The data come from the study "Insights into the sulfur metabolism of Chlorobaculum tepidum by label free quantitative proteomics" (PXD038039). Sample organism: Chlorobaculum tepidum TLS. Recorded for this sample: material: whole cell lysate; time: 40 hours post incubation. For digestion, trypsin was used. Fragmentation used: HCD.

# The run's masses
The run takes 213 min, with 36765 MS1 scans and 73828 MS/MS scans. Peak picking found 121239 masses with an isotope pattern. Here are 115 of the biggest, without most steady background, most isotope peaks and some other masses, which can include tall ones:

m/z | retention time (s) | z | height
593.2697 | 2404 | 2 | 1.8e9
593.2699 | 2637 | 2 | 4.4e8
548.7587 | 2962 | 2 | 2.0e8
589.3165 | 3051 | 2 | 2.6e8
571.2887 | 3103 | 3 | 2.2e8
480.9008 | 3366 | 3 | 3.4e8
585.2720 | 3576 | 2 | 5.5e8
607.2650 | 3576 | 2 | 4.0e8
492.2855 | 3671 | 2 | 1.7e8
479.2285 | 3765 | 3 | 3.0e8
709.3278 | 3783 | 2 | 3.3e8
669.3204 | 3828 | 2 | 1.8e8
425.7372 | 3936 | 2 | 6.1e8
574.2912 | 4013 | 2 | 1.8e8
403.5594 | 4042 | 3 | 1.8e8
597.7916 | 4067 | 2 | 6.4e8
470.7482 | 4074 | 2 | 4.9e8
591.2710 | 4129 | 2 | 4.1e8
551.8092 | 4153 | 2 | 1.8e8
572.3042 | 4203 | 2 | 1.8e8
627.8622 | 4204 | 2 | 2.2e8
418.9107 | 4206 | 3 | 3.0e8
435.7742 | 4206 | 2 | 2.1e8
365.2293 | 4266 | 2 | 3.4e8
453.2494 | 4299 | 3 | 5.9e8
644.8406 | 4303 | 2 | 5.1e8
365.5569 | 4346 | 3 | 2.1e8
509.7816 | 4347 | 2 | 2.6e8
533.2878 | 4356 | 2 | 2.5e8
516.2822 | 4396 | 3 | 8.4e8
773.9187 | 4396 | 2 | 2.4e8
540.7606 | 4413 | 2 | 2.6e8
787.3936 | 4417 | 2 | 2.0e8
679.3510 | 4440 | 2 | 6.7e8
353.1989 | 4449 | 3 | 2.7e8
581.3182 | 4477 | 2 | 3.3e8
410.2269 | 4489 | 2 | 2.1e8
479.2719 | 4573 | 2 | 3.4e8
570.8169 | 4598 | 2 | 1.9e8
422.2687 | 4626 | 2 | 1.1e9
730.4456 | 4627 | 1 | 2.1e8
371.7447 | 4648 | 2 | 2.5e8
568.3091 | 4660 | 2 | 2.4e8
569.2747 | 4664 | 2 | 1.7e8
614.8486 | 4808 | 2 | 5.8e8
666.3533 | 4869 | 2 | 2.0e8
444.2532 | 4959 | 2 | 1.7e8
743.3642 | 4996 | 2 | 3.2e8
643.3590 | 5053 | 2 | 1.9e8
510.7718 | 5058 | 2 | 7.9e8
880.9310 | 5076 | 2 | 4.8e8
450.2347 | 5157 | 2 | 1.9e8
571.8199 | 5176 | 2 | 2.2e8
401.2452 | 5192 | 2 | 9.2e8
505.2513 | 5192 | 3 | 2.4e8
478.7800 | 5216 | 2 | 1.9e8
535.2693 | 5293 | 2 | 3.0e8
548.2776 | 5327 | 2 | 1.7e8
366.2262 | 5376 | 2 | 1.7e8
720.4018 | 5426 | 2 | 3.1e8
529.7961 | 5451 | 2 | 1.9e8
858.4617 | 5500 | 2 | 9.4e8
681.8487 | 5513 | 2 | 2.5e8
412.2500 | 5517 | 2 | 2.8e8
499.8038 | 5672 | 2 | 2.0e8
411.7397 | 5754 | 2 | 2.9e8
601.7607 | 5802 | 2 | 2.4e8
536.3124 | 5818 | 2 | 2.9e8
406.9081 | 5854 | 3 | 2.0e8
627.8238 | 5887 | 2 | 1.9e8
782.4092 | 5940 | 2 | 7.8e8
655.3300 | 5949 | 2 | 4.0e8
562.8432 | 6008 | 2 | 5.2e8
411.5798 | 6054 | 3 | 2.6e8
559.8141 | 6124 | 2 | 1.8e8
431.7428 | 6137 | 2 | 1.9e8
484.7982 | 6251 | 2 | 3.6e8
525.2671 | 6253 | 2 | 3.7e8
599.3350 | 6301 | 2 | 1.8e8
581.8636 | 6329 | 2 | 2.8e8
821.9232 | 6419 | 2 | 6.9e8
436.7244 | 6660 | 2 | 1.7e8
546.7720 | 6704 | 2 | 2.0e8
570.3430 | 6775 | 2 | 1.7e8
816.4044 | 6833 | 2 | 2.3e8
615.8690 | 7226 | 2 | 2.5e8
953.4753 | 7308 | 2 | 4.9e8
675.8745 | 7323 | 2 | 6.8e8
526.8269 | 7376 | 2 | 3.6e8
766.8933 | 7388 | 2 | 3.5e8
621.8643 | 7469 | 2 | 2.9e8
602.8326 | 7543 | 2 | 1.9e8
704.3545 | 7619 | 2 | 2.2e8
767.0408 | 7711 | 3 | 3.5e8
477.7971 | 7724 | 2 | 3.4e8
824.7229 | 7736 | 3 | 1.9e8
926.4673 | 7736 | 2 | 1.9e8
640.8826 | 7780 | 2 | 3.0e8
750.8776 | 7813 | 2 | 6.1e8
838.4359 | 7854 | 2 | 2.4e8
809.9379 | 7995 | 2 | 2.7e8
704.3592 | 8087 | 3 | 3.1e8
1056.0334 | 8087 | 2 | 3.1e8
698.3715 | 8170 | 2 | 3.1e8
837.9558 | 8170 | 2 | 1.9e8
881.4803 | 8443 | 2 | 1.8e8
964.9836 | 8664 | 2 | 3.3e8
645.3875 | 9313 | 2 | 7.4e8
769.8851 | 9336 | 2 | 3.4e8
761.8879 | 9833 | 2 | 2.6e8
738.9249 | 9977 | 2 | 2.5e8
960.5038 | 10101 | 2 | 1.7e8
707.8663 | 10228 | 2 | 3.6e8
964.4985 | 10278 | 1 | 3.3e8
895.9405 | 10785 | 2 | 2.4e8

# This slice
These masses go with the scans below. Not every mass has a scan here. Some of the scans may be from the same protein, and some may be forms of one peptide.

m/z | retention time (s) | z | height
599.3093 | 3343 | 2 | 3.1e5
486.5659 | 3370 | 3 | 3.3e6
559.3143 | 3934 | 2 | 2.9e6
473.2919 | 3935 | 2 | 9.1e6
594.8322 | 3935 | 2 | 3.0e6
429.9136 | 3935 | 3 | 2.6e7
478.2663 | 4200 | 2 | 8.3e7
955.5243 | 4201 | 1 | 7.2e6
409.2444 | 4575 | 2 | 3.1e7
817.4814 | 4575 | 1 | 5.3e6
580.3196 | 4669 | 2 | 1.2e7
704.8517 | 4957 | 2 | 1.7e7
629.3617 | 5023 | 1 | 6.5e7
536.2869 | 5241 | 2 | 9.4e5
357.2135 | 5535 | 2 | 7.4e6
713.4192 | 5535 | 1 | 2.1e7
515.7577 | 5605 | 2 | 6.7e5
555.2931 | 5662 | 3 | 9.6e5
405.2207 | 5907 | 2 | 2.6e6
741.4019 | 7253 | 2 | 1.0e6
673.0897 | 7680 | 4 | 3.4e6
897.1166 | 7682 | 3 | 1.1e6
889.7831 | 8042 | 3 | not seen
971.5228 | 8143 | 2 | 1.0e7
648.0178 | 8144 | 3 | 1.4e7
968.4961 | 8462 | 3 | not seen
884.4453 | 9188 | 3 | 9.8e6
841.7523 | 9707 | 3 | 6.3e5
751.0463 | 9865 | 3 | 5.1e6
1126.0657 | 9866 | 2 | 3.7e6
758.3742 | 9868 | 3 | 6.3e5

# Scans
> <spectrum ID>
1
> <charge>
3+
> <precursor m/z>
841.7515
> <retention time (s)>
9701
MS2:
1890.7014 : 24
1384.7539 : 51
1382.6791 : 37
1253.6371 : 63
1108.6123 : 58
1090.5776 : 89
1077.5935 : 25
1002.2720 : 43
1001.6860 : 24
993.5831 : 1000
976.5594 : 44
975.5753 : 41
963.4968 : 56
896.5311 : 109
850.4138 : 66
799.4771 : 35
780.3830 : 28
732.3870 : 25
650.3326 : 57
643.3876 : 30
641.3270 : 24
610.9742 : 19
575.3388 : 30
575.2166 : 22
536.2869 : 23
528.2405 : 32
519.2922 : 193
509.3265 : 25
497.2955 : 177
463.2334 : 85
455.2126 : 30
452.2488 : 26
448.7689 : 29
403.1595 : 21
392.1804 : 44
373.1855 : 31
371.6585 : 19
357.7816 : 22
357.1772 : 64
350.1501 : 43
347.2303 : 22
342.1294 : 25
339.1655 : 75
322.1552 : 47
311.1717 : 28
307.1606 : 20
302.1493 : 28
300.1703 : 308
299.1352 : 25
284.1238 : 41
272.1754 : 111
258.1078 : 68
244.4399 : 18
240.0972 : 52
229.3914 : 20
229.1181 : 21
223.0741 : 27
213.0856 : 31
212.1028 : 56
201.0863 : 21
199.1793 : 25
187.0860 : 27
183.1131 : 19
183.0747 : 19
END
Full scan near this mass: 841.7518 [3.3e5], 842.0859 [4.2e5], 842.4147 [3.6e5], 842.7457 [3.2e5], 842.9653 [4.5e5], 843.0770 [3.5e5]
Identified fragments: 183.1131 is y3(2+) +FAK | 519.2922 is y5 +PG | 650.3326 is y6 +M | 850.4138 is y8 +AE | 963.4968 is y9 +I | 258.1078 is b2 +EQ | 357.1772 is b3 +V | 240.0972 is b2-H2O | 339.1655 is b3-H2O | 452.2488 is b4-H2O
Ranking:
#1 EQVLFSSEPNSTQIIAEMPGFAK [90%]

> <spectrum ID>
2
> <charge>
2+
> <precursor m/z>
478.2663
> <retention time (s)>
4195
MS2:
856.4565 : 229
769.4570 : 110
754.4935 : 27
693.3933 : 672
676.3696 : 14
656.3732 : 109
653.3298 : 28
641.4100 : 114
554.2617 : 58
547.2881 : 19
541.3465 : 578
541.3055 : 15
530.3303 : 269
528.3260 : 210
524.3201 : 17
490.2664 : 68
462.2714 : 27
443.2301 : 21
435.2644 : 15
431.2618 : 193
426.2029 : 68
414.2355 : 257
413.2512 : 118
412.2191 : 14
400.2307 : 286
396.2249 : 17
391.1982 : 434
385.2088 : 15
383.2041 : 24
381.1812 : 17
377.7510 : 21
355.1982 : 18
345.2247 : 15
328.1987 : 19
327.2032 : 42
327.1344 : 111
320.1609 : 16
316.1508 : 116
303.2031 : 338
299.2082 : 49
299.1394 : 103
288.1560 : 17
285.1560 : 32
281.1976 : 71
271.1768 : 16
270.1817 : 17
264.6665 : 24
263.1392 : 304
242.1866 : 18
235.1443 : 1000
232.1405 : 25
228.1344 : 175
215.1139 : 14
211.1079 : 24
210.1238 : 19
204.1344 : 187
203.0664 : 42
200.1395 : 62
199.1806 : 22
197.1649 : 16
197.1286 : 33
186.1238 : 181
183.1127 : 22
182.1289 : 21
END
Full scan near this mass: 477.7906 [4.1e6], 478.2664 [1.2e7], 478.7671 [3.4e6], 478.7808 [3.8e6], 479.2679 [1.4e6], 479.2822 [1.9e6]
Identified fragments: 204.1344 is y2 +GK | 303.2031 is y3 +V | 431.2618 is y4 +Q | 530.3303 is y5 +V | 693.3933 is y6 +Y | 856.4565 is y7 +Y | 263.1392 is b2 +VY | 426.2029 is b3 +Y | 653.3298 is b5 +VQ | 413.2512 is y4-H2O | 414.2355 is y4-NH3 | 676.3696 is y6-NH3 | 235.1443 is a2 | 200.1395 is int(VQ-CO) | 228.1344 is int(VQ) | 285.1560 is int(QVG) | 299.1394 is int(YY-CO) | 327.1344 is int(YY) | 327.2032 is int(VQV) | 391.1982 is int(YVQ) | 490.2664 is int(YVQV) | 554.2617 is int(YYVQ)
Ranking:
#1 VYYVQVGK [99%]
Further peaks fit a co-eluting peptide: GKLDPVIGR [z=2] - 186.1238 is b2 | 232.1405 is y2 | 299.2082 is b3 | 345.2247 is y3 | 541.3465 is y5 | 656.3732 is y6 | 769.4570 is y7

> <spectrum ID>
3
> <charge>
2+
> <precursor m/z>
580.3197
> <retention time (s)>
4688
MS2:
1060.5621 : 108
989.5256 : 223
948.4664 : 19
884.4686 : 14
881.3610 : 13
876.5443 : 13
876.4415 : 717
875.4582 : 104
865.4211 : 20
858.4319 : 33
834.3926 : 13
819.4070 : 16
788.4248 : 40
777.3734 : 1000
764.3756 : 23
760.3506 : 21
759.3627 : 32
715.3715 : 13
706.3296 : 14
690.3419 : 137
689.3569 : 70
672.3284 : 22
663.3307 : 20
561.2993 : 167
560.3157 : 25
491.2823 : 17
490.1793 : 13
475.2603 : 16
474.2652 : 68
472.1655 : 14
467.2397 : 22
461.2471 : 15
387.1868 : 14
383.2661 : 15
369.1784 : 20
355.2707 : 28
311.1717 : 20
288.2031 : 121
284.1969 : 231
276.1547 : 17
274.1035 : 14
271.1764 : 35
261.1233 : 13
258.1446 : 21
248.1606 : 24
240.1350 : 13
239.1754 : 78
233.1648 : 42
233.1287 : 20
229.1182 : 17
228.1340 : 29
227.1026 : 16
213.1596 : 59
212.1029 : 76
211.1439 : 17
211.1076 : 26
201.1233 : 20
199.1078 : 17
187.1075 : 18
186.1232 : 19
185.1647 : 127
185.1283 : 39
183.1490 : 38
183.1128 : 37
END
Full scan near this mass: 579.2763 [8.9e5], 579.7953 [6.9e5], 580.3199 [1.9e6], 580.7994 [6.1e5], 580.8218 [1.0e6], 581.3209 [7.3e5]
Identified fragments: 288.2031 is y2 +IR | 474.2652 is y4 +GE | 561.2993 is y5 +S | 690.3419 is y6 +E | 777.3734 is y7 +S | 876.4415 is y8 +V | 989.5256 is y9 +I | 1060.5621 is y10 +A | 284.1969 is b3 +VAI | 383.2661 is b4 +V | 271.1764 is y2-NH3 | 672.3284 is y6-H2O | 759.3627 is y7-H2O | 760.3506 is y7-NH3 | 858.4319 is y8-H2O | 355.2707 is a4 | 185.1283 is int(AI) | 185.1647 is int(IV-CO) | 187.1075 is int(VS) | 213.1596 is int(IV) | 274.1035 is int(ESG) | 387.1868 is int(SGEI)
Ranking:
#1 VAIVSESGEIR [99%]

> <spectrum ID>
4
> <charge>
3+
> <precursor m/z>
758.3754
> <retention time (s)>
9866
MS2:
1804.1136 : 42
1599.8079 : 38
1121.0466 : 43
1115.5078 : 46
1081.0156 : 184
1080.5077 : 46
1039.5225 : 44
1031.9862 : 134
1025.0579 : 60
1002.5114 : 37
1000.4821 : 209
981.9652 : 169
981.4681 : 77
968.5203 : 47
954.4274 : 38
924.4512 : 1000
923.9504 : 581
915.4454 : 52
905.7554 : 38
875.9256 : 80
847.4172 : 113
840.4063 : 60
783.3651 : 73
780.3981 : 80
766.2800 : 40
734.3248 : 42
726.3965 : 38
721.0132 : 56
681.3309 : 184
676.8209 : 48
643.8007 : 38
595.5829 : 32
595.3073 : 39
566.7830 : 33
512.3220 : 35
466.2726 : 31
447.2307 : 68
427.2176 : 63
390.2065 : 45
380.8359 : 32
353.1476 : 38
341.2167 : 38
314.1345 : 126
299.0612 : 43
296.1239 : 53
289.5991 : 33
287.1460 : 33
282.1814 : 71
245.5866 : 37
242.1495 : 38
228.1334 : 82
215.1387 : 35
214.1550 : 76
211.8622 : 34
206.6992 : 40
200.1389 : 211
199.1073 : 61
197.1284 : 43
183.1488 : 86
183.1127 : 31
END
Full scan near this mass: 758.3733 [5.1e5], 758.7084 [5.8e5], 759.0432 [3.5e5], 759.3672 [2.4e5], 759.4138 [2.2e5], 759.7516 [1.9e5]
Identified fragments: 390.2065 is y3 +SQR | 447.2307 is y4 +G | 681.3309 is y6 +SF | 780.3981 is y7 +V | 1000.4821 is y9 +GY | 1115.5078 is y10 +D | 783.3651 is y14(2+) | 923.9504 is y17(2+) +PAI | 981.4681 is y18(2+) +D | 1031.9862 is y19(2+) +T | 1080.5077 is y20(2+) +P | 427.2176 is b4 | 595.3073 is b6 +PA | 183.1488 is a2 | 282.1814 is int(PAI) | 296.1239 is int(PTD-H2O) | 314.1345 is int(PTD) | 924.4512 is y17(2+)+i | 981.9652 is y18(2+)+i
Ranking:
#1 IPTDPAIVSEIDGYVSFGSQR plus a sodium ion in place of a proton (+21.982 Da), site not determined [90%]

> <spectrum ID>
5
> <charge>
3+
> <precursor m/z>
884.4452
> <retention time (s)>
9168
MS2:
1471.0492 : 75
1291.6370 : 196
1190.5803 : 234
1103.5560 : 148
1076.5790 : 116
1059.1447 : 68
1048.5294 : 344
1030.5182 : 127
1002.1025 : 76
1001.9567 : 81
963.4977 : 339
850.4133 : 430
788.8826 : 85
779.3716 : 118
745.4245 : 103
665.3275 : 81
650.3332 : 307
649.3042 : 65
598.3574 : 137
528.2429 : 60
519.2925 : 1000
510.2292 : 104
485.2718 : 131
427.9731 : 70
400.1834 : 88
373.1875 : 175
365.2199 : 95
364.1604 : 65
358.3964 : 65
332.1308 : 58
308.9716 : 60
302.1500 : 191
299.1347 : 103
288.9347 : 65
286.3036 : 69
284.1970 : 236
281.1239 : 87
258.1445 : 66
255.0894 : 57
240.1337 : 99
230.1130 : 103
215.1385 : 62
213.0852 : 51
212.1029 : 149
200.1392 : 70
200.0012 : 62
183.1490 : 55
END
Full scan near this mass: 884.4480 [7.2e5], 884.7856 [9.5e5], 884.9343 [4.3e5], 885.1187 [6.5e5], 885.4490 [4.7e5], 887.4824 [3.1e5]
Against scan 1, this peptide measures about 128.08 Da heavier. Recurring here: scan 1's y5, y6, y8 and y9.
Identified fragments: 365.2199 is y3 +FAK | 519.2925 is y5 +PG | 650.3332 is y6 +M | 779.3716 is y7 +E | 850.4133 is y8 +A | 963.4977 is y9 +I | 1076.5790 is y10 +I | 258.1445 is b2 +KE | 485.2718 is b4 +QV | 598.3574 is b5 +L | 745.4245 is b6 +F | 1048.5294 is b9 +SSE | 200.1392 is y2-H2O | 240.1337 is b2-H2O | 1030.5182 is b9-H2O | 212.1029 is int(PN) | 230.1130 is int(TQ) | 281.1239 is int(PNS-H2O) | 299.1347 is int(PNS) | 302.1500 is int(PGF) | 373.1875 is int(PGFA) | 400.1834 is int(PNST) | 528.2429 is int(PNSTQ)
Ranking:
#1 KEQVLFSSEPNSTQIIAEMPGFAK [90%]

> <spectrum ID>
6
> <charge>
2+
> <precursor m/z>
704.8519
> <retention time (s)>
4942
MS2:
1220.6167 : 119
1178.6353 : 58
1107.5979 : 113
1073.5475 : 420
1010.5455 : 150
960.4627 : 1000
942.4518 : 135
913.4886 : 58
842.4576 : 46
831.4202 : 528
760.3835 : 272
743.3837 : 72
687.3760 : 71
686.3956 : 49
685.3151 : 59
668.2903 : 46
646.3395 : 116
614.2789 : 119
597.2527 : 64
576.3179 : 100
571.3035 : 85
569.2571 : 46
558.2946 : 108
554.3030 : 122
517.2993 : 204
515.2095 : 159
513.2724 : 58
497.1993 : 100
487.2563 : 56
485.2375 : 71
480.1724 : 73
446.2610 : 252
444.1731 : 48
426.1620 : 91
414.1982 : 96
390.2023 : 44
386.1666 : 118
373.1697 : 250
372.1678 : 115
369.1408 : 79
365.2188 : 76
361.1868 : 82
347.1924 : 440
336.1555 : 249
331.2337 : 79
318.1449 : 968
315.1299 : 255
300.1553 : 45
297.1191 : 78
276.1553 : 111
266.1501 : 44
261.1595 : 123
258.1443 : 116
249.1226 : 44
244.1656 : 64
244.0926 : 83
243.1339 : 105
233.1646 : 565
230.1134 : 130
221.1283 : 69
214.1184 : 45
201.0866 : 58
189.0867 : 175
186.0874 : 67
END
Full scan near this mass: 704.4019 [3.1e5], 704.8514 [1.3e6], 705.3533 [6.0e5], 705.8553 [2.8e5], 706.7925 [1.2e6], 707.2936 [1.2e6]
Identified fragments: 276.1553 is y2 +EK | 347.1924 is y3 +A | 446.2610 is y4 +V | 517.2993 is y5 +A | 646.3395 is y6 +E | 760.3835 is y7 +N | 831.4202 is y8 +A | 960.4627 is y9 +E | 1073.5475 is y10 +I | 1220.6167 is y11 +F | 189.0867 is b2 +ST | 336.1555 is b3 +F | 258.1443 is y2-H2O | 942.4518 is y9-H2O | 318.1449 is b3-H2O | 186.0874 is int(AN) | 201.0866 is int(EA) | 221.1283 is int(TF-CO) | 233.1646 is int(FI-CO) | 243.1339 is int(IE) | 244.0926 is int(NE) | 249.1226 is int(TF) | 261.1595 is int(FI) | 297.1191 is int(EAN-H2O) | 300.1553 is int(EAV) | 315.1299 is int(EAN) | 386.1666 is int(ANEA) | 390.2023 is int(FIE) | 414.1982 is int(NEAV) | 444.1731 is int(EANE)
Ranking:
#1 STFIEANEAVAEK [99%]

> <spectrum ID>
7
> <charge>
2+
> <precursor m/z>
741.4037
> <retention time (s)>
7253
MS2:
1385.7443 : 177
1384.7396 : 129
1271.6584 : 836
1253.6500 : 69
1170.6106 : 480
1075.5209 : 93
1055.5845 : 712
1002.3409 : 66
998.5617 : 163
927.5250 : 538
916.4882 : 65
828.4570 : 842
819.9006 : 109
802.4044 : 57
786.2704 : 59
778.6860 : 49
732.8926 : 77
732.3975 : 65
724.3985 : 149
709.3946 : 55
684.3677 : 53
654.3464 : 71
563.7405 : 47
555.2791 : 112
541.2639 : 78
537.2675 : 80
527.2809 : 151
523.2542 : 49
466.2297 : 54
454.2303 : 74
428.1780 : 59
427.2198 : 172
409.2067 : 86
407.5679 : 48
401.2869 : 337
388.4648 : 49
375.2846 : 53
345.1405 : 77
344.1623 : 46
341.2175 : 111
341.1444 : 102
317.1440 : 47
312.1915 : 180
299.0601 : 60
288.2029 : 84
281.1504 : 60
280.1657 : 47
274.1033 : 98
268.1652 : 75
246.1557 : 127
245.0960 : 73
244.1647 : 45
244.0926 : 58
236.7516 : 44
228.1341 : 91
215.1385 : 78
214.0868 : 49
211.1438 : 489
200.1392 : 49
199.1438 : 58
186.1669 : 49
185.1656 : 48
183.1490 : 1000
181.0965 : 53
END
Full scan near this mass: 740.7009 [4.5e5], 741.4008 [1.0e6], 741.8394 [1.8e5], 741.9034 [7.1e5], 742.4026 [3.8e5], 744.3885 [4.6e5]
Identified fragments: 288.2029 is y2 +LR | 401.2869 is y3 +I | 828.4570 is y7 | 927.5250 is y8 +V | 998.5617 is y9 +A | 1055.5845 is y10 +G | 1170.6106 is y11 +D | 1271.6584 is y12 +T | 1384.7396 is y13 +L | 211.1438 is b2 +PL | 312.1915 is b3 +T | 427.2198 is b4 +D | 555.2791 is b6 +GA | 654.3464 is b7 +V | 724.3985 is y6-NH3 | 1253.6500 is y12-H2O | 684.3677 is y13-NH3(2+) | 409.2067 is b4-H2O | 466.2297 is b5-H2O | 537.2675 is b6-H2O | 183.1490 is a2 | 527.2809 is a6 | 732.3975 is precursor-H2O(2+) | 732.8926 is precursor-NH3(2+) | 215.1385 is int(LT) | 228.1341 is int(GAV) | 244.0926 is int(QD) | 274.1033 is int(TDG) | 341.1444 is int(PQD) | 345.1405 is int(TDGA) | 428.1780 is int(SPQD) | 454.2303 is int(PQDI) | 1385.7443 is y13+i
Ranking:
#1 PLTDGAVSPQDILR [99%]

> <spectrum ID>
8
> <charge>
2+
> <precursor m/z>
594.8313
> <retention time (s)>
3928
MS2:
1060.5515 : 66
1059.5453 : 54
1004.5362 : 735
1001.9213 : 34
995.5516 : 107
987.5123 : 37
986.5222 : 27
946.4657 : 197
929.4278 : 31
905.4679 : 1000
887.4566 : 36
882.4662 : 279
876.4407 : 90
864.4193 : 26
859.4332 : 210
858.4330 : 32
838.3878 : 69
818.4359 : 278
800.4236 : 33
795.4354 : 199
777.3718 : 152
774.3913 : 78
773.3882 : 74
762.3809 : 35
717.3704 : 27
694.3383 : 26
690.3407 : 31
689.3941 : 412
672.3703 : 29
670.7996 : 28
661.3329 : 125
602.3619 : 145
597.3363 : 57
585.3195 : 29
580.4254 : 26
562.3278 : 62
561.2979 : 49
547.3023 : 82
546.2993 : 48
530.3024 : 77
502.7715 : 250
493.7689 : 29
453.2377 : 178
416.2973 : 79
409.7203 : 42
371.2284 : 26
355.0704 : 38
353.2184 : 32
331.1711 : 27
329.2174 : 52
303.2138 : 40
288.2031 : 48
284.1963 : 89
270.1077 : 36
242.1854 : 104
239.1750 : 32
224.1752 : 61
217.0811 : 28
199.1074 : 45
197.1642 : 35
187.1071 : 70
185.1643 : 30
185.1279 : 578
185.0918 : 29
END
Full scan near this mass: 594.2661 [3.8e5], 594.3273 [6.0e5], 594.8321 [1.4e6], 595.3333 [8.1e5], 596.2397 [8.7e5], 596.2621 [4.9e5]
Identified fragments: 303.2138 is y2 +RK | 416.2973 is y3 +I | 602.3619 is y5 +GE | 689.3941 is y6 +S | 818.4359 is y7 +E | 409.7203 is y7(2+) | 905.4679 is y8 +S | 453.2377 is y8(2+) | 1004.5362 is y9 +V | 502.7715 is y9(2+) | 185.1279 is b2 +AI | 284.1963 is b3 +V | 371.2284 is b4 +S | 672.3703 is y6-NH3 | 800.4236 is y7-H2O | 887.4566 is y8-H2O | 986.5222 is y9-H2O | 987.5123 is y9-NH3 | 493.7689 is y9-H2O(2+) | 353.2184 is b4-H2O | 187.1071 is int(VS) | 217.0811 is int(SE)
Ranking:
#1 AIVSESGEIRK [99%]

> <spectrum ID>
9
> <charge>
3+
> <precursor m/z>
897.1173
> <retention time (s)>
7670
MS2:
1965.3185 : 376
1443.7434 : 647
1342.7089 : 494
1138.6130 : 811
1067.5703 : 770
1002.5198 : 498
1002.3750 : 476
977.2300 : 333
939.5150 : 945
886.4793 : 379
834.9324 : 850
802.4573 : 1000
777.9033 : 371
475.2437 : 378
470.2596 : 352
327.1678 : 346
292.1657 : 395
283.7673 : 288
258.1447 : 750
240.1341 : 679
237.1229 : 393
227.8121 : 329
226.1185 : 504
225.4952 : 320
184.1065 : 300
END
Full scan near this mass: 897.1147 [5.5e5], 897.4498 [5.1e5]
Identified fragments: 475.2437 is y3 +NWR | 802.4573 is y6 +TII | 939.5150 is y7 +H | 470.2596 is y7(2+) | 1067.5703 is y8 +Q | 1138.6130 is y9 +A | 1342.7089 is y11 +GF | 1443.7434 is y12 +T | 834.9324 is y14(2+) +PQ | 258.1447 is b3 +GVT | 777.9033 is y13-NH3(2+) | 240.1341 is b3-H2O | 226.1185 is int(PQ) | 292.1657 is int(YK) | 327.1678 is int(PQT)
Ranking:
#1 GVTYKEEVDPQTGFAQHTIINWR [90%]

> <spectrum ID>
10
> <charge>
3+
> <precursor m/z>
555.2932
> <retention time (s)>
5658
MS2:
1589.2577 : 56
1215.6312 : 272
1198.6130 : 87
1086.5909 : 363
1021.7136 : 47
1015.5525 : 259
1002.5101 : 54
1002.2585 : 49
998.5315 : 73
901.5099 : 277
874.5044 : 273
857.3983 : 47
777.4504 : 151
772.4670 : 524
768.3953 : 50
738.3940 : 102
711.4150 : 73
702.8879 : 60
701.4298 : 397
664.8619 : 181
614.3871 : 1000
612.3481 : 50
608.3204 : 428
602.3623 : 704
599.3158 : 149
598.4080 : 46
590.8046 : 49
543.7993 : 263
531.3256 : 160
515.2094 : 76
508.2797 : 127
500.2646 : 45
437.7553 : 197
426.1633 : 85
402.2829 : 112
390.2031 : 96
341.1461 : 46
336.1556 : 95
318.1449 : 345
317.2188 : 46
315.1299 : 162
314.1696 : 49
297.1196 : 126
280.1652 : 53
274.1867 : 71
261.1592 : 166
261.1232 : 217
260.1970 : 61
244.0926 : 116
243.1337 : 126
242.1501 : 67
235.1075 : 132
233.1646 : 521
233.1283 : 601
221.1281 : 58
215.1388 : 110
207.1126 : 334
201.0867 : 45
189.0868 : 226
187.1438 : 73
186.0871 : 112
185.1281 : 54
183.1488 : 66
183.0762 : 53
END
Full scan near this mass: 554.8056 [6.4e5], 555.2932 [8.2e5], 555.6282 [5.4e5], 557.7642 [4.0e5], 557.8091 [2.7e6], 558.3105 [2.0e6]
Relative to scan 6, the neutral mass is about 255.17 Da heavier. The peaks in common include scan 6's b2 and b3. Shifted by that mass: that scan's y2 to 531.3256 (y4 here), y3 to 602.3623 (y5 here), y4 to 701.4298 (y6 here), y5 to 772.4670 (y7 here), y6 to 901.5099 (y8 here).
Identified fragments: 274.1867 is y2 +VR | 402.2829 is y3 +K | 531.3256 is y4 +E | 602.3623 is y5 +A | 701.4298 is y6 +V | 772.4670 is y7 +A | 901.5099 is y8 +E | 1015.5525 is y9 +N | 508.2797 is y9(2+) | 1086.5909 is y10 +A | 543.7993 is y10(2+) | 1215.6312 is y11 +E | 608.3204 is y11(2+) | 664.8619 is y12(2+) +I | 738.3940 is y13(2+) +F | 189.0868 is b2 +ST | 336.1556 is b3 +F | 998.5315 is y9-NH3 | 1198.6130 is y11-NH3 | 599.3158 is y11-H2O(2+) | 318.1449 is b3-H2O | 183.0762 is int(EA-H2O) | 186.0871 is int(AN) | 201.0867 is int(EA) | 215.1388 is int(IE-CO) | 233.1646 is int(FI-CO) | 242.1501 is int(AVA) | 243.1337 is int(IE) | 244.0926 is int(NE) | 261.1592 is int(FI) | 297.1196 is int(EAN-H2O) | 314.1696 is int(IEA) | 315.1299 is int(EAN) | 390.2031 is int(FIE)
Ranking:
#1 STFIEANEAVAEKVR [99%]
Further peaks fit a co-eluting peptide: YAPYPTVGLK [z=2] - 235.1075 is b2 | 260.1970 is y2 | 317.2188 is y3 | 614.3871 is y6 | 777.4504 is y7 | 874.5044 is y8

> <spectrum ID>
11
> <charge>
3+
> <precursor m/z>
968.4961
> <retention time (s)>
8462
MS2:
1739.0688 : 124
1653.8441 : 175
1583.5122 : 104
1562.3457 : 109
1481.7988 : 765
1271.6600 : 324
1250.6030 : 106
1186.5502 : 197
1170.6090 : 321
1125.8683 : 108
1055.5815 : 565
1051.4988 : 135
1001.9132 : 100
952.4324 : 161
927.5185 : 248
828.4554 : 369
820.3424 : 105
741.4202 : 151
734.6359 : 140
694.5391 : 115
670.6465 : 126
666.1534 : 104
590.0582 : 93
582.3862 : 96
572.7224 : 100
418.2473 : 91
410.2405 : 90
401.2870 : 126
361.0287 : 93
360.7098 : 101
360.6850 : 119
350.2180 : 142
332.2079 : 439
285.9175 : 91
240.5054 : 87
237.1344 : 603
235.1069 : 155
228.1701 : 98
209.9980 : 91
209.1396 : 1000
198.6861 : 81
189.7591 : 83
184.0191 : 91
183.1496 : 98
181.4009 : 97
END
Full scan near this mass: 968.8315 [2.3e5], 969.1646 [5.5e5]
Compared with scan 7, the neutral mass is about 1421.67 Da heavier. The peaks in common include that scan's y3, y7, y8, y10, y11 and y12.
Identified fragments: 401.2870 is y3 +ILR | 741.4202 is y6 +PQD | 828.4554 is y7 +S | 927.5185 is y8 +V | 1055.5815 is y10 +GA | 1170.6090 is y11 +D | 1271.6600 is y12 +T | 1481.7988 is y14 +PL | 1653.8441 is y16 +GD | 237.1344 is b2 +HV | 350.2180 is b3 +L | 952.4324 is b9 | 1051.4988 is b10 +V | 332.2079 is b3-H2O | 209.1396 is a2 | 228.1701 is int(VK)
Ranking:
#1 HVLATEGDEVKAGDPLTDGAVSPQDILR [90%]

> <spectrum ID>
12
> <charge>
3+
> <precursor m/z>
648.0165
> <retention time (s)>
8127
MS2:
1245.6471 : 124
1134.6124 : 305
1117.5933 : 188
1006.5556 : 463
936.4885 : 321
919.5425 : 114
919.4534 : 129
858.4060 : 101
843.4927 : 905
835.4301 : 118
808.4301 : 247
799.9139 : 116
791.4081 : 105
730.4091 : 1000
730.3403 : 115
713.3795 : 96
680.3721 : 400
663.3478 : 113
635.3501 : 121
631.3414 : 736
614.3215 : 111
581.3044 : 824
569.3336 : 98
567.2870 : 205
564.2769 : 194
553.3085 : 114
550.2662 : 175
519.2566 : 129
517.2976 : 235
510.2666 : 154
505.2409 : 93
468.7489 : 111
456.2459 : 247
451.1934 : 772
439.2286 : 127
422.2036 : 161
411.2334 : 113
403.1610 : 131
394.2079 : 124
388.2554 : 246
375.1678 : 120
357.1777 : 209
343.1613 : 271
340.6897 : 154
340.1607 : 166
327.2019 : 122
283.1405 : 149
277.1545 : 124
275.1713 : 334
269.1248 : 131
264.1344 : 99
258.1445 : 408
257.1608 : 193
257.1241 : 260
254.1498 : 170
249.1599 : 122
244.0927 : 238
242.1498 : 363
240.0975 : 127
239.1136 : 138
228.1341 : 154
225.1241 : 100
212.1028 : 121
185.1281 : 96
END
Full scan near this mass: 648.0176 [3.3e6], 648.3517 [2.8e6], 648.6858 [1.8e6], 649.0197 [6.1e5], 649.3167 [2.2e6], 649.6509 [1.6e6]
Identified fragments: 275.1713 is y2 +QK | 388.2554 is y3 +I | 517.2976 is y4 +E | 631.3414 is y5 +N | 730.4091 is y6 +V | 843.4927 is y7 +L | 1006.5556 is y8 +Y | 1134.6124 is y9 +Q | 242.1498 is b2 +IQ | 510.2666 is b5 +GPN | 581.3044 is b6 +A | 680.3721 is b7 +V | 808.4301 is b8 +Q | 936.4885 is b9 +Q | 257.1608 is y2-H2O | 258.1445 is y2-NH3 | 713.3795 is y6-NH3 | 1117.5933 is y9-NH3 | 1245.6471 is y10-NH3 | 225.1241 is b2-NH3 | 564.2769 is b6-NH3 | 663.3478 is b7-NH3 | 791.4081 is b8-NH3 | 553.3085 is a6 | 212.1028 is int(PN) | 228.1341 is int(VQ) | 244.0927 is int(NE) | 249.1599 is int(YL-CO) | 257.1241 is int(QQ) | 269.1248 is int(GPN) | 277.1545 is int(YL) | 283.1405 is int(QGP) | 327.2019 is int(LVN) | 340.1607 is int(GPNA) | 343.1613 is int(VNE) | 357.1777 is int(NEI) | 456.2459 is int(LVNE) | 519.2566 is int(VQQY)
Ranking:
#1 IQGPNAVQQYLVNEIQK [99%]

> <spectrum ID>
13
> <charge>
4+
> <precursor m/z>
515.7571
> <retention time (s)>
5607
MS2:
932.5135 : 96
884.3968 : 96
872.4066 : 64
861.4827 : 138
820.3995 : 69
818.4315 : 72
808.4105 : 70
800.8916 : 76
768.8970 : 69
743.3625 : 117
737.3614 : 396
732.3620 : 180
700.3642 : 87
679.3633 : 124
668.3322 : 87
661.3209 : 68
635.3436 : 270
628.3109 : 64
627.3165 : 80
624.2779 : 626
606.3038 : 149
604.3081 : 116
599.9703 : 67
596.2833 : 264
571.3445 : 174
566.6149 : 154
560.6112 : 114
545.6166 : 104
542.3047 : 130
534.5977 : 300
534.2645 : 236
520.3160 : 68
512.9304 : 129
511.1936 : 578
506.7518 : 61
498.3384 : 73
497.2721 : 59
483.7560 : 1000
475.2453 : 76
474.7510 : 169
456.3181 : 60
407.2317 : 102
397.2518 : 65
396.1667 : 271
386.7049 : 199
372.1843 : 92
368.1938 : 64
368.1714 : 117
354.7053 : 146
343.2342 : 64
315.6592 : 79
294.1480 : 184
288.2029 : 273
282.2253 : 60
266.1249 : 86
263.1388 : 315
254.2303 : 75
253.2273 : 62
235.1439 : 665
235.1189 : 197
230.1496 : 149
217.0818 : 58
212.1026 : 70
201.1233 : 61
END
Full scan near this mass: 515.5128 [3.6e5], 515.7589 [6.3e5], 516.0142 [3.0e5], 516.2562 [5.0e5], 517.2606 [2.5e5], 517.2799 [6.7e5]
Identified fragments: no ion series assigned
Ranking: no peptide assigned

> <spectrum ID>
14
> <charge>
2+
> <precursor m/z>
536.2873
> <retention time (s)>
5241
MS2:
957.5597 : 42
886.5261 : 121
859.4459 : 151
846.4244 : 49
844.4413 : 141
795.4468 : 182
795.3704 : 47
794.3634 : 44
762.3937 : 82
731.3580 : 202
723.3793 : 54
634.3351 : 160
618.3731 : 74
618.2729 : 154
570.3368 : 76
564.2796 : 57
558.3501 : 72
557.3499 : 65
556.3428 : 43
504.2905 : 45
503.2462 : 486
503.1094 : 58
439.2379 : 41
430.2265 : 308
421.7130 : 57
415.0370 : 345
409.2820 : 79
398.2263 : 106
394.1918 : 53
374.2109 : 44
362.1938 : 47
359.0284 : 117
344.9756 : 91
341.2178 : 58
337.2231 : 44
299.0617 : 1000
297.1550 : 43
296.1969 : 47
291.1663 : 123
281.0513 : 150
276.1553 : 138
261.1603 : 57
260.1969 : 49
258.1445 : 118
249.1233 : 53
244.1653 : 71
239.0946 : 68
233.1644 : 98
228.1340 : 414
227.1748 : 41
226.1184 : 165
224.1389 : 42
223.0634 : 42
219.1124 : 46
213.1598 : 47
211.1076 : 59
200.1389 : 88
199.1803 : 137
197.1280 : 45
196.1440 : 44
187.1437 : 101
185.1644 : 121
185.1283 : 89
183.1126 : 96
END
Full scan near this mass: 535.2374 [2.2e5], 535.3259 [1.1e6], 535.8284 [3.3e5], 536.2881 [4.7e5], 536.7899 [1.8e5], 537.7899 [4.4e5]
Identified fragments: 291.1663 is y3 +SGK | 503.2462 is y5 +PD | 618.2729 is y6 +D | 731.3580 is y7 +I | 844.4413 is y8 +I | 228.1340 is b2 +LN | 341.2178 is b3 +I | 211.1076 is b2-NH3 | 200.1389 is a2
Ranking:
#1 LNIIDPDSGK [99%]

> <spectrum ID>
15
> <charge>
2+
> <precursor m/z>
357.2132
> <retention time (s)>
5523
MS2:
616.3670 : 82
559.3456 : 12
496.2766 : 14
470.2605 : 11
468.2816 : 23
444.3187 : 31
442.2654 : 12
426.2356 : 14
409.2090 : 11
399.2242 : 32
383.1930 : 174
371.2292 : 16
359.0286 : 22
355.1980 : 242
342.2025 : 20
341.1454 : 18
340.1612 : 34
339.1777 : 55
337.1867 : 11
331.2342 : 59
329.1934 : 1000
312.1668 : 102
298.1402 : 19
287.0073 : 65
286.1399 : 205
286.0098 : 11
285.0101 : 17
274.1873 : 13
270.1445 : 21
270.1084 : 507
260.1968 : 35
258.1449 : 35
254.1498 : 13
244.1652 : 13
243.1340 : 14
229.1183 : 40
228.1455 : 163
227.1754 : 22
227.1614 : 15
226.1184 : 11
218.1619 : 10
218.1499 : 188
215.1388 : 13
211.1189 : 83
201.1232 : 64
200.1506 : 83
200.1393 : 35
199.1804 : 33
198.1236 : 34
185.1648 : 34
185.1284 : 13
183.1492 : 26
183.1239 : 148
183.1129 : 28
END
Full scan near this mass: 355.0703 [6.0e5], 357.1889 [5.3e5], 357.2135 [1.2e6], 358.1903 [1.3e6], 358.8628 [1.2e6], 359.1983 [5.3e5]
Identified fragments: 218.1499 is y2 +AK | 331.2342 is y3 +I | 444.3187 is y4 +I | 559.3456 is y5 +D | 616.3670 is y6 +G | 270.1084 is b3 +PGD | 383.1930 is b4 +I | 496.2766 is b5 +I | 200.1393 is y2-H2O | 201.1232 is y2-NH3 | 355.1980 is a4 | 468.2816 is a5 | 286.1399 is int(GDI) | 342.2025 is int(DII) | 399.2242 is int(GDII)
Ranking:
#1 PGDIIAK [98%]

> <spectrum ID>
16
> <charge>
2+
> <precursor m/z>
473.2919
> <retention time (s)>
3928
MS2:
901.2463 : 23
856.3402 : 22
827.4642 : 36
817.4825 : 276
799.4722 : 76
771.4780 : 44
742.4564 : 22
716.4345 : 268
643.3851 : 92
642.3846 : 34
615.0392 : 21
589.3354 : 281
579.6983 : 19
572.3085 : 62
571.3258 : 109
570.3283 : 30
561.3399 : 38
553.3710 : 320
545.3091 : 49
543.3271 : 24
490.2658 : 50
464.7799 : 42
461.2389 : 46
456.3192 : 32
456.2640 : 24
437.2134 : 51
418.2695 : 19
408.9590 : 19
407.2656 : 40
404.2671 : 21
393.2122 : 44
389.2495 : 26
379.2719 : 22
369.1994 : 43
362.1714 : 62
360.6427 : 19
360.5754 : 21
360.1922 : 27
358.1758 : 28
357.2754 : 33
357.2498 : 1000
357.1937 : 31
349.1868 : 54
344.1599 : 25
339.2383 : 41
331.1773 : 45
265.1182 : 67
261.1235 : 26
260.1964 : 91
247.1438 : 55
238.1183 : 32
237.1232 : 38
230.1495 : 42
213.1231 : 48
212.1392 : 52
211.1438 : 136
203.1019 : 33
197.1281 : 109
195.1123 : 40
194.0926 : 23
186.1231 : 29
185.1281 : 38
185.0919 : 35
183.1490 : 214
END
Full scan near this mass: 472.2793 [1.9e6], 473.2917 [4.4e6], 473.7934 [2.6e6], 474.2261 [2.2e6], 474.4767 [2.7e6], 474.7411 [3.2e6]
Identified fragments: 260.1964 is y2 +IK | 357.2498 is y3 +P | 456.3192 is y4 +V | 553.3710 is y5 +P | 716.4345 is y6 +Y | 817.4825 is y7 +T | 230.1495 is b2 +KT | 393.2122 is b3 +Y | 490.2658 is b4 +P | 589.3354 is b5 +V | 799.4722 is b7 +PI | 339.2383 is y3-H2O | 212.1392 is b2-H2O | 213.1231 is b2-NH3 | 237.1232 is b4-NH3(2+) | 571.3258 is b5-H2O | 572.3085 is b5-NH3 | 561.3399 is a5 | 771.4780 is a7 | 464.7799 is precursor-NH3(2+) | 183.1490 is int(PI-CO) | 197.1281 is int(PV) | 211.1438 is int(PI) | 261.1235 is int(YP) | 265.1182 is int(TY) | 344.1599 is int(TYP-H2O) | 360.1922 is int(YPV) | 362.1714 is int(TYP) | 407.2656 is int(PVPI) | 461.2389 is int(TYPV)
Ranking:
#1 KTYPVPIK [99%]

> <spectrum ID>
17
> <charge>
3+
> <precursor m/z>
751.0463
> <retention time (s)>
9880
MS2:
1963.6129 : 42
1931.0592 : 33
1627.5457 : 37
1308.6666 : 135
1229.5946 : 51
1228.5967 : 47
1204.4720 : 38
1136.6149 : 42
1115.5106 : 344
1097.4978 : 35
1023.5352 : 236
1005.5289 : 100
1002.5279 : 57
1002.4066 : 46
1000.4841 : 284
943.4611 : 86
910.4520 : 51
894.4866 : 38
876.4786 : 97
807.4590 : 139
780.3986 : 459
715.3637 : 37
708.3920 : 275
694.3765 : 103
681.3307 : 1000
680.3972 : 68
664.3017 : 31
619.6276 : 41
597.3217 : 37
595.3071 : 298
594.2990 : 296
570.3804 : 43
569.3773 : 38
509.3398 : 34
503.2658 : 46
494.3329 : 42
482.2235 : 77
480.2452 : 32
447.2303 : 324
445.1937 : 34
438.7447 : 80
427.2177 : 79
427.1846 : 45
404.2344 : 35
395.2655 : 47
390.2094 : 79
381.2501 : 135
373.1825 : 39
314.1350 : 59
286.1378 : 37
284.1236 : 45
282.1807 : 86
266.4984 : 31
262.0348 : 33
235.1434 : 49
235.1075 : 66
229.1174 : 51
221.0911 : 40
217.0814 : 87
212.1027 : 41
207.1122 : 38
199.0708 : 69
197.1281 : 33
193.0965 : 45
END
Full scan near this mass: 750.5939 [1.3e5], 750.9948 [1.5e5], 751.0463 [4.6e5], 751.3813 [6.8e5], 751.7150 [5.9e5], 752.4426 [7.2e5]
Compared with scan 4, the neutral mass is about 21.99 Da lighter. Shared peaks include that scan's b4, b6, y3, y4, y6, y7, y9 and y10.
Identified fragments: 390.2094 is y3 +SQR | 447.2303 is y4 +G | 594.2990 is y5 +F | 681.3307 is y6 +S | 780.3986 is y7 +V | 943.4611 is y8 +Y | 1000.4841 is y9 +G | 1115.5106 is y10 +D | 1228.5967 is y11 +I | 427.2177 is b4 | 595.3071 is b6 +PA | 708.3920 is b7 +I | 807.4590 is b8 +V | 894.4866 is b9 +S | 1023.5352 is b10 +E | 1136.6149 is b11 +I | 1308.6666 is b13 +DG | 373.1825 is y3-NH3 | 664.3017 is y6-NH3 | 1097.4978 is y10-H2O | 876.4786 is b9-H2O | 1005.5289 is b10-H2O | 680.3972 is a7 | 193.0965 is int(GY-CO) | 199.0708 is int(TD-H2O) | 207.1122 is int(SF-CO) | 217.0814 is int(TD) | 221.0911 is int(GY) | 229.1174 is int(ID) | 235.1075 is int(SF) | 282.1807 is int(PAI) | 284.1236 is int(DPA) | 286.1378 is int(IDG) | 314.1350 is int(PTD) | 381.2501 is int(PAIV) | 445.1937 is int(SEID) | 482.2235 is int(PTDPA) | 597.3217 is int(PAIVSE) | 1229.5946 is y11+i
Ranking:
#1 IPTDPAIVSEIDGYVSFGSQR [99%]

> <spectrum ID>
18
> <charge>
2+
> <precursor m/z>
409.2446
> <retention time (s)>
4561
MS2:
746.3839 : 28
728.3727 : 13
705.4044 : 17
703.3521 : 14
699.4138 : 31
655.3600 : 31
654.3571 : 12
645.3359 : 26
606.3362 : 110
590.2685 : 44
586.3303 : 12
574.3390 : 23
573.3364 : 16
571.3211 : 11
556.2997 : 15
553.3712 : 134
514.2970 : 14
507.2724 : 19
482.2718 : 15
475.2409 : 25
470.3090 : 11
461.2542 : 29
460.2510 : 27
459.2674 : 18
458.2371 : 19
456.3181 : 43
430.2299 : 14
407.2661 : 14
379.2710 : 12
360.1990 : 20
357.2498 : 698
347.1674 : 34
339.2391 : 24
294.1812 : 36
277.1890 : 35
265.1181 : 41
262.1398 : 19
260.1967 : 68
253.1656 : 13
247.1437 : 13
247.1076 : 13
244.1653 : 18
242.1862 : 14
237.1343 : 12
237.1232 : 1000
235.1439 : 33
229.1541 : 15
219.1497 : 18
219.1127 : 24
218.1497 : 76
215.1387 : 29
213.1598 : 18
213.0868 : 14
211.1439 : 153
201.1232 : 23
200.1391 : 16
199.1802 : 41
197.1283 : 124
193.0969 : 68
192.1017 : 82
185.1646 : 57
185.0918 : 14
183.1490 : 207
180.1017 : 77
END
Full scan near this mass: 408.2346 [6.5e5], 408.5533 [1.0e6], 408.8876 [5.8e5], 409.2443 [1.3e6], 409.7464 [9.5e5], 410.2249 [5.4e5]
Relative to scan 16, the neutral mass is about 128.09 Da lighter. The peaks in common include scan 16's y2, y3, y4 and y5. Moved by the same mass: scan 16's b3 to 265.1181 (b2 here).
Identified fragments: 260.1967 is y2 +IK | 357.2498 is y3 +P | 456.3181 is y4 +V | 553.3712 is y5 +P | 277.1890 is y5(2+) | 265.1181 is b2 +TY | 242.1862 is y2-H2O | 339.2391 is y3-H2O | 699.4138 is y6-NH3 | 247.1076 is b2-H2O | 237.1232 is a2 | 183.1490 is int(PI-CO) | 197.1283 is int(PV) | 211.1439 is int(PI) | 294.1812 is int(PVP) | 407.2661 is int(PVPI)
Ranking:
#1 TYPVPIK [90%]

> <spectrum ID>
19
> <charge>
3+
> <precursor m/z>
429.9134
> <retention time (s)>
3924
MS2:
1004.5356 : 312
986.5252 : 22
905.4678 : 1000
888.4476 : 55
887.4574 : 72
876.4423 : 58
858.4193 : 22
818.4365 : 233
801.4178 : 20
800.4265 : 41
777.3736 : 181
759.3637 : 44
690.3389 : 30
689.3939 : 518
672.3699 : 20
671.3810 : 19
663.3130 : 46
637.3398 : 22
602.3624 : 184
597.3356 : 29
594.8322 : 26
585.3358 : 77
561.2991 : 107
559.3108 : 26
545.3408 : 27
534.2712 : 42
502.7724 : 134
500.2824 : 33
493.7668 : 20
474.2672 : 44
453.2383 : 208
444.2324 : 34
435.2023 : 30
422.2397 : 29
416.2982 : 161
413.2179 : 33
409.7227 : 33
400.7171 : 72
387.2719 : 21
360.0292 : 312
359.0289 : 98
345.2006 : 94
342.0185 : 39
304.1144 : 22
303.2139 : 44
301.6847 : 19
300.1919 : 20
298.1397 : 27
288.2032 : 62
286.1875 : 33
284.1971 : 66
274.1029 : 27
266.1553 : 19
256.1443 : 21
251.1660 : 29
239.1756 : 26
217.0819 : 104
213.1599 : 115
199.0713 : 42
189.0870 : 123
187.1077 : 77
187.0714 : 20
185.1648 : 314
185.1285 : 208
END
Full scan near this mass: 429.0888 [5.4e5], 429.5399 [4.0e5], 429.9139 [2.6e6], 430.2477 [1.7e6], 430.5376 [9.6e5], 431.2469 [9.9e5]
Compared with scan 8, this peptide measures about 99.07 Da heavier. The two peak together, so the shorter may have broken off the longer in the ion source. Shared peaks include that scan's y5, y6, y7, y7(2+), y8, y8(2+), y9 and y9(2+). Shifted by that mass: that scan's b2 to 284.1971 (b3 here).
Identified fragments: 303.2139 is y2 +RK | 416.2982 is y3 +I | 545.3408 is y4 +E | 602.3624 is y5 +G | 301.6847 is y5(2+) | 689.3939 is y6 +S | 345.2006 is y6(2+) | 818.4365 is y7 +E | 409.7227 is y7(2+) | 905.4678 is y8 +S | 453.2383 is y8(2+) | 1004.5356 is y9 +V | 502.7724 is y9(2+) | 559.3108 is y10(2+) +I | 594.8322 is y11(2+) +A | 284.1971 is b3 +VAI | 286.1875 is y2-NH3 | 585.3358 is y5-NH3 | 671.3810 is y6-H2O | 672.3699 is y6-NH3 | 800.4265 is y7-H2O | 801.4178 is y7-NH3 | 400.7171 is y7-H2O(2+) | 887.4574 is y8-H2O | 888.4476 is y8-NH3 | 444.2324 is y8-H2O(2+) | 986.5252 is y9-H2O | 493.7668 is y9-H2O(2+) | 185.1285 is int(AI) | 185.1648 is int(IV-CO) | 187.0714 is int(GE) | 187.1077 is int(VS) | 189.0870 is int(SE-CO) | 199.0713 is int(SE-H2O) | 213.1599 is int(IV) | 217.0819 is int(SE) | 274.1029 is int(ESG) | 300.1919 is int(IVS) | 304.1144 is int(SES)
Ranking:
#1 VAIVSESGEIRK [99%]

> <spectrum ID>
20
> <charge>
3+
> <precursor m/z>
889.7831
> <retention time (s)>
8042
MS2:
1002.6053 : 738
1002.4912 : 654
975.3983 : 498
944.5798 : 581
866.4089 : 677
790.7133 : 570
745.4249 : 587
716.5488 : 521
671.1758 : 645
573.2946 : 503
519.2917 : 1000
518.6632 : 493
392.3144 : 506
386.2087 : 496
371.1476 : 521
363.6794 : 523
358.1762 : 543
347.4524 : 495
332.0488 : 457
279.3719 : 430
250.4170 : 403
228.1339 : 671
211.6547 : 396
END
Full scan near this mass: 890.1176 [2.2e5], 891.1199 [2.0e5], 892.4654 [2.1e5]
Against scan 5, this peptide measures about 16.01 Da heavier. Shared peaks include scan 5's b6 and y5. Shifted by that mass: scan 5's y8 to 866.4089.
Identified fragments: 519.2917 is y5 | 866.4089 is y8 +AEM(+15.99) | 386.2087 is b3 +KEQ | 745.4249 is b6 +VLF | 573.2946 is b10(2+)
Ranking:
#1 KEQVLFSSEPNSTQIIAEM(+15.99)PGFAK [60%]

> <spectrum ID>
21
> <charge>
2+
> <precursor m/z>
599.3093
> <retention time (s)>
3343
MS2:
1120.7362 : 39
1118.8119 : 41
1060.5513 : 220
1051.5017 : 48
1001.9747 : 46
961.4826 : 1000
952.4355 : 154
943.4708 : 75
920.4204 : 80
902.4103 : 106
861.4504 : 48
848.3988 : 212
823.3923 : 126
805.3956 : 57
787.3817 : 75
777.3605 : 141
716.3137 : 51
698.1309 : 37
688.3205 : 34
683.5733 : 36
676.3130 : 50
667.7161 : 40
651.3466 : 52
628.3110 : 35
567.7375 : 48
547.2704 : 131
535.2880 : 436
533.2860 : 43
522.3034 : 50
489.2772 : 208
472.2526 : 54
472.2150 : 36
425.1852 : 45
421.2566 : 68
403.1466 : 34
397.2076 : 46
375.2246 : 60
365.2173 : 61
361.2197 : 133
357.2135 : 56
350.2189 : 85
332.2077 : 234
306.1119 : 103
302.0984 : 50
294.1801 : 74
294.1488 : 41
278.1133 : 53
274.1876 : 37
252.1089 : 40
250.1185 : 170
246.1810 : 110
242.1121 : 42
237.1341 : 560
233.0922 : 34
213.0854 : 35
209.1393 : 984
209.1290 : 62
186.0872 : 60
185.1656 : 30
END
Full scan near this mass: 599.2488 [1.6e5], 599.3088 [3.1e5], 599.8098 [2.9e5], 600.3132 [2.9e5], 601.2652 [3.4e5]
Compared with scan 11, the neutral mass is about 1705.86 Da lighter. Shared peaks include that scan's b2, b3, b9 and b10.
Identified fragments: 246.1810 is y2 +VK | 375.2246 is y3 +E | 547.2704 is y5 +GD | 676.3130 is y6 +E | 777.3605 is y7 +T | 848.3988 is y8 +A | 961.4826 is y9 +L | 1060.5513 is y10 +V | 237.1341 is b2 +HV | 350.2189 is b3 +L | 421.2566 is b4 +A | 522.3034 is b5 +T | 651.3466 is b6 +E | 823.3923 is b8 +GD | 952.4355 is b9 +E | 1051.5017 is b10 +V | 357.2135 is y3-H2O | 943.4708 is y9-H2O | 332.2077 is b3-H2O | 209.1393 is a2 | 302.0984 is int(EGD) | 403.1466 is int(TEGD)
Ranking:
#1 HVLATEGDEVK [99%]

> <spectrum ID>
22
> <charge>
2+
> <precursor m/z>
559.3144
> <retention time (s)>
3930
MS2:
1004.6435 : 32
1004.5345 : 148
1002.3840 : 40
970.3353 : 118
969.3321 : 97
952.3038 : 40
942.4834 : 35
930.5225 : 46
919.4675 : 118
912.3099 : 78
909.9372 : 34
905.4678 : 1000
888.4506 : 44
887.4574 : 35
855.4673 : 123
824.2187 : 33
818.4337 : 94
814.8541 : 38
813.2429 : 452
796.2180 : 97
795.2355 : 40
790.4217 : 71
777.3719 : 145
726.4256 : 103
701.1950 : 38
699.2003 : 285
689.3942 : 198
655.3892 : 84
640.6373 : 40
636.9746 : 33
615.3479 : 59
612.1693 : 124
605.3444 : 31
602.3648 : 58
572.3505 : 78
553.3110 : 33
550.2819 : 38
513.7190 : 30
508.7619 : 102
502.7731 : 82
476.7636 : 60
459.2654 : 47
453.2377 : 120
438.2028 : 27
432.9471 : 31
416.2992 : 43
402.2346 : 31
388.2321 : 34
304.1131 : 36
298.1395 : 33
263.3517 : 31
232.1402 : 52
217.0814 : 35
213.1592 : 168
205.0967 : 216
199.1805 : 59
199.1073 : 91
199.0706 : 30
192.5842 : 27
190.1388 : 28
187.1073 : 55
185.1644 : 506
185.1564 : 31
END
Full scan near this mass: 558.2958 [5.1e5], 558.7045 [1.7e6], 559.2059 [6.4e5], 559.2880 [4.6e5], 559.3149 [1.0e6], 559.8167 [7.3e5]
Compared with scan 8, this peptide measures about 71.03 Da lighter. The two peak together, so the shorter may have broken off the longer in the ion source. Shared peaks include scan 8's y3, y5, y6, y7, y8, y8(2+), y9 and y9(2+). Moved by the same mass: scan 8's b3 to 213.1592 (b2 here).
Identified fragments: 416.2992 is y3 +IRK | 602.3648 is y5 +GE | 689.3942 is y6 +S | 818.4337 is y7 +E | 905.4678 is y8 +S | 453.2377 is y8(2+) | 1004.5345 is y9 +V | 502.7731 is y9(2+) | 213.1592 is b2 +IV | 887.4574 is y8-H2O | 888.4506 is y8-NH3 | 185.1644 is a2 | 187.1073 is int(VS) | 199.0706 is int(SE-H2O) | 217.0814 is int(SE) | 304.1131 is int(SES)
Ranking:
#1 IVSESGEIRK [99%]

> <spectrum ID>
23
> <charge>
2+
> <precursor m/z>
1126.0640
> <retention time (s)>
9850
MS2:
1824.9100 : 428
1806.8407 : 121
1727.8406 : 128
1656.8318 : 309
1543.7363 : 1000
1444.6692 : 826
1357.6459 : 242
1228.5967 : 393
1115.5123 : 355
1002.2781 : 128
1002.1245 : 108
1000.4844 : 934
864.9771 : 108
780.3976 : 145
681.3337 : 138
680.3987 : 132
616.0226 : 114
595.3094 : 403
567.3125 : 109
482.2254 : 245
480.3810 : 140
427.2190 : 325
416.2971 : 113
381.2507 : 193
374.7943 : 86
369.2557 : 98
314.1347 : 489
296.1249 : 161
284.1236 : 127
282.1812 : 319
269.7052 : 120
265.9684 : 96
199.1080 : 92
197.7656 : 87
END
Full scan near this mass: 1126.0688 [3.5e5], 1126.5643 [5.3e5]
The same neutral mass as scan 17, in a different charge state. Shared peaks include that scan's b4, b6, y6, y7, y9, y10 and y11.
Identified fragments: 681.3337 is y6 | 780.3976 is y7 +V | 1000.4844 is y9 +GY | 1115.5123 is y10 +D | 1228.5967 is y11 +I | 1357.6459 is y12 +E | 1444.6692 is y13 +S | 1543.7363 is y14 +V | 1656.8318 is y15 +I | 1727.8406 is y16 +A | 1824.9100 is y17 +P | 427.2190 is b4 | 595.3094 is b6 +PA | 567.3125 is a6 | 199.1080 is int(PT) | 282.1812 is int(PAI) | 284.1236 is int(DPA) | 296.1249 is int(PTD-H2O) | 314.1347 is int(PTD) | 381.2507 is int(PAIV) | 482.2254 is int(PTDPA)
Ranking:
#1 IPTDPAIVSEIDGYVSFGSQR [99%]

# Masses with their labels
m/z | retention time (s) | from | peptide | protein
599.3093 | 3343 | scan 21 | HVLATEGDEVK | rpoC
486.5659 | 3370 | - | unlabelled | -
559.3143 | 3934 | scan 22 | IVSESGEIRK | rpoC
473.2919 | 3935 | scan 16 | KTYPVPIK | rpoC
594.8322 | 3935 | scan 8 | AIVSESGEIRK | rpoC
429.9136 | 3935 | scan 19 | VAIVSESGEIRK | rpoC
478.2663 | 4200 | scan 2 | VYYVQVGK | rpoC
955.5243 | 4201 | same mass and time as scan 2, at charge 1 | VYYVQVGK | rpoC
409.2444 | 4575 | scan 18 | TYPVPIK | rpoC
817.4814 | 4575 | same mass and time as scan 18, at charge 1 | TYPVPIK | rpoC
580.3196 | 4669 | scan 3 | VAIVSESGEIR | rpoC
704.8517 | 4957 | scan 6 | STFIEANEAVAEK | rpoC
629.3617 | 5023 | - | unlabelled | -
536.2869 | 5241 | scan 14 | LNIIDPDSGK | rpoC
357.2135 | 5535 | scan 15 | PGDIIAK | rpoC
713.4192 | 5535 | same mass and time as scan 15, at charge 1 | PGDIIAK | rpoC
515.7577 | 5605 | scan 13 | unlabelled | -
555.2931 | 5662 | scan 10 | STFIEANEAVAEKVR | rpoC
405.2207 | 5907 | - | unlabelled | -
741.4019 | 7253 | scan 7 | PLTDGAVSPQDILR | rpoC
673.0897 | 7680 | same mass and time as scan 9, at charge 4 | GVTYKEEVDPQTGFAQHTIINWR | rpoC
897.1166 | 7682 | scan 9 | GVTYKEEVDPQTGFAQHTIINWR | rpoC
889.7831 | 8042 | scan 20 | KEQVLFSSEPNSTQIIAEM(+15.99)PGFAK (uncertain) | rpoC, if the peptide is right
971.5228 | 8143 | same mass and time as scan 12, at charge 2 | IQGPNAVQQYLVNEIQK | rpoC
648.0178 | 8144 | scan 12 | IQGPNAVQQYLVNEIQK | rpoC
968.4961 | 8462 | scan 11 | HVLATEGDEVKAGDPLTDGAVSPQDILR | rpoC
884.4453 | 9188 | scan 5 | KEQVLFSSEPNSTQIIAEMPGFAK | rpoC
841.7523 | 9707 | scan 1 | EQVLFSSEPNSTQIIAEMPGFAK | rpoC
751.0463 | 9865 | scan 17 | IPTDPAIVSEIDGYVSFGSQR | rpoC
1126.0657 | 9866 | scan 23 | IPTDPAIVSEIDGYVSFGSQR | rpoC
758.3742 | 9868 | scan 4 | IPTDPAIVSEIDGYVSFGSQR plus a sodium ion in place of a proton (+21.982 Da), site not determined | rpoC

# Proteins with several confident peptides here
- Scans 1, 2, 3, 4, 5, 6, 7, 8, 9, 10, 11, 12, 14, 15, 16, 17, 18, 19, 21, 22 and 23: 19 peptides of DNA-directed RNA polymerase subunit beta' (rpoC, Q8KG14). These scans cover residues 1046-1055, 1078-1101, 1108-1130, 1143-1161, 1174-1180, 1207-1227, 1244-1296 and 1341-1355 of its 1490 residues. Scan 20 may belong here too.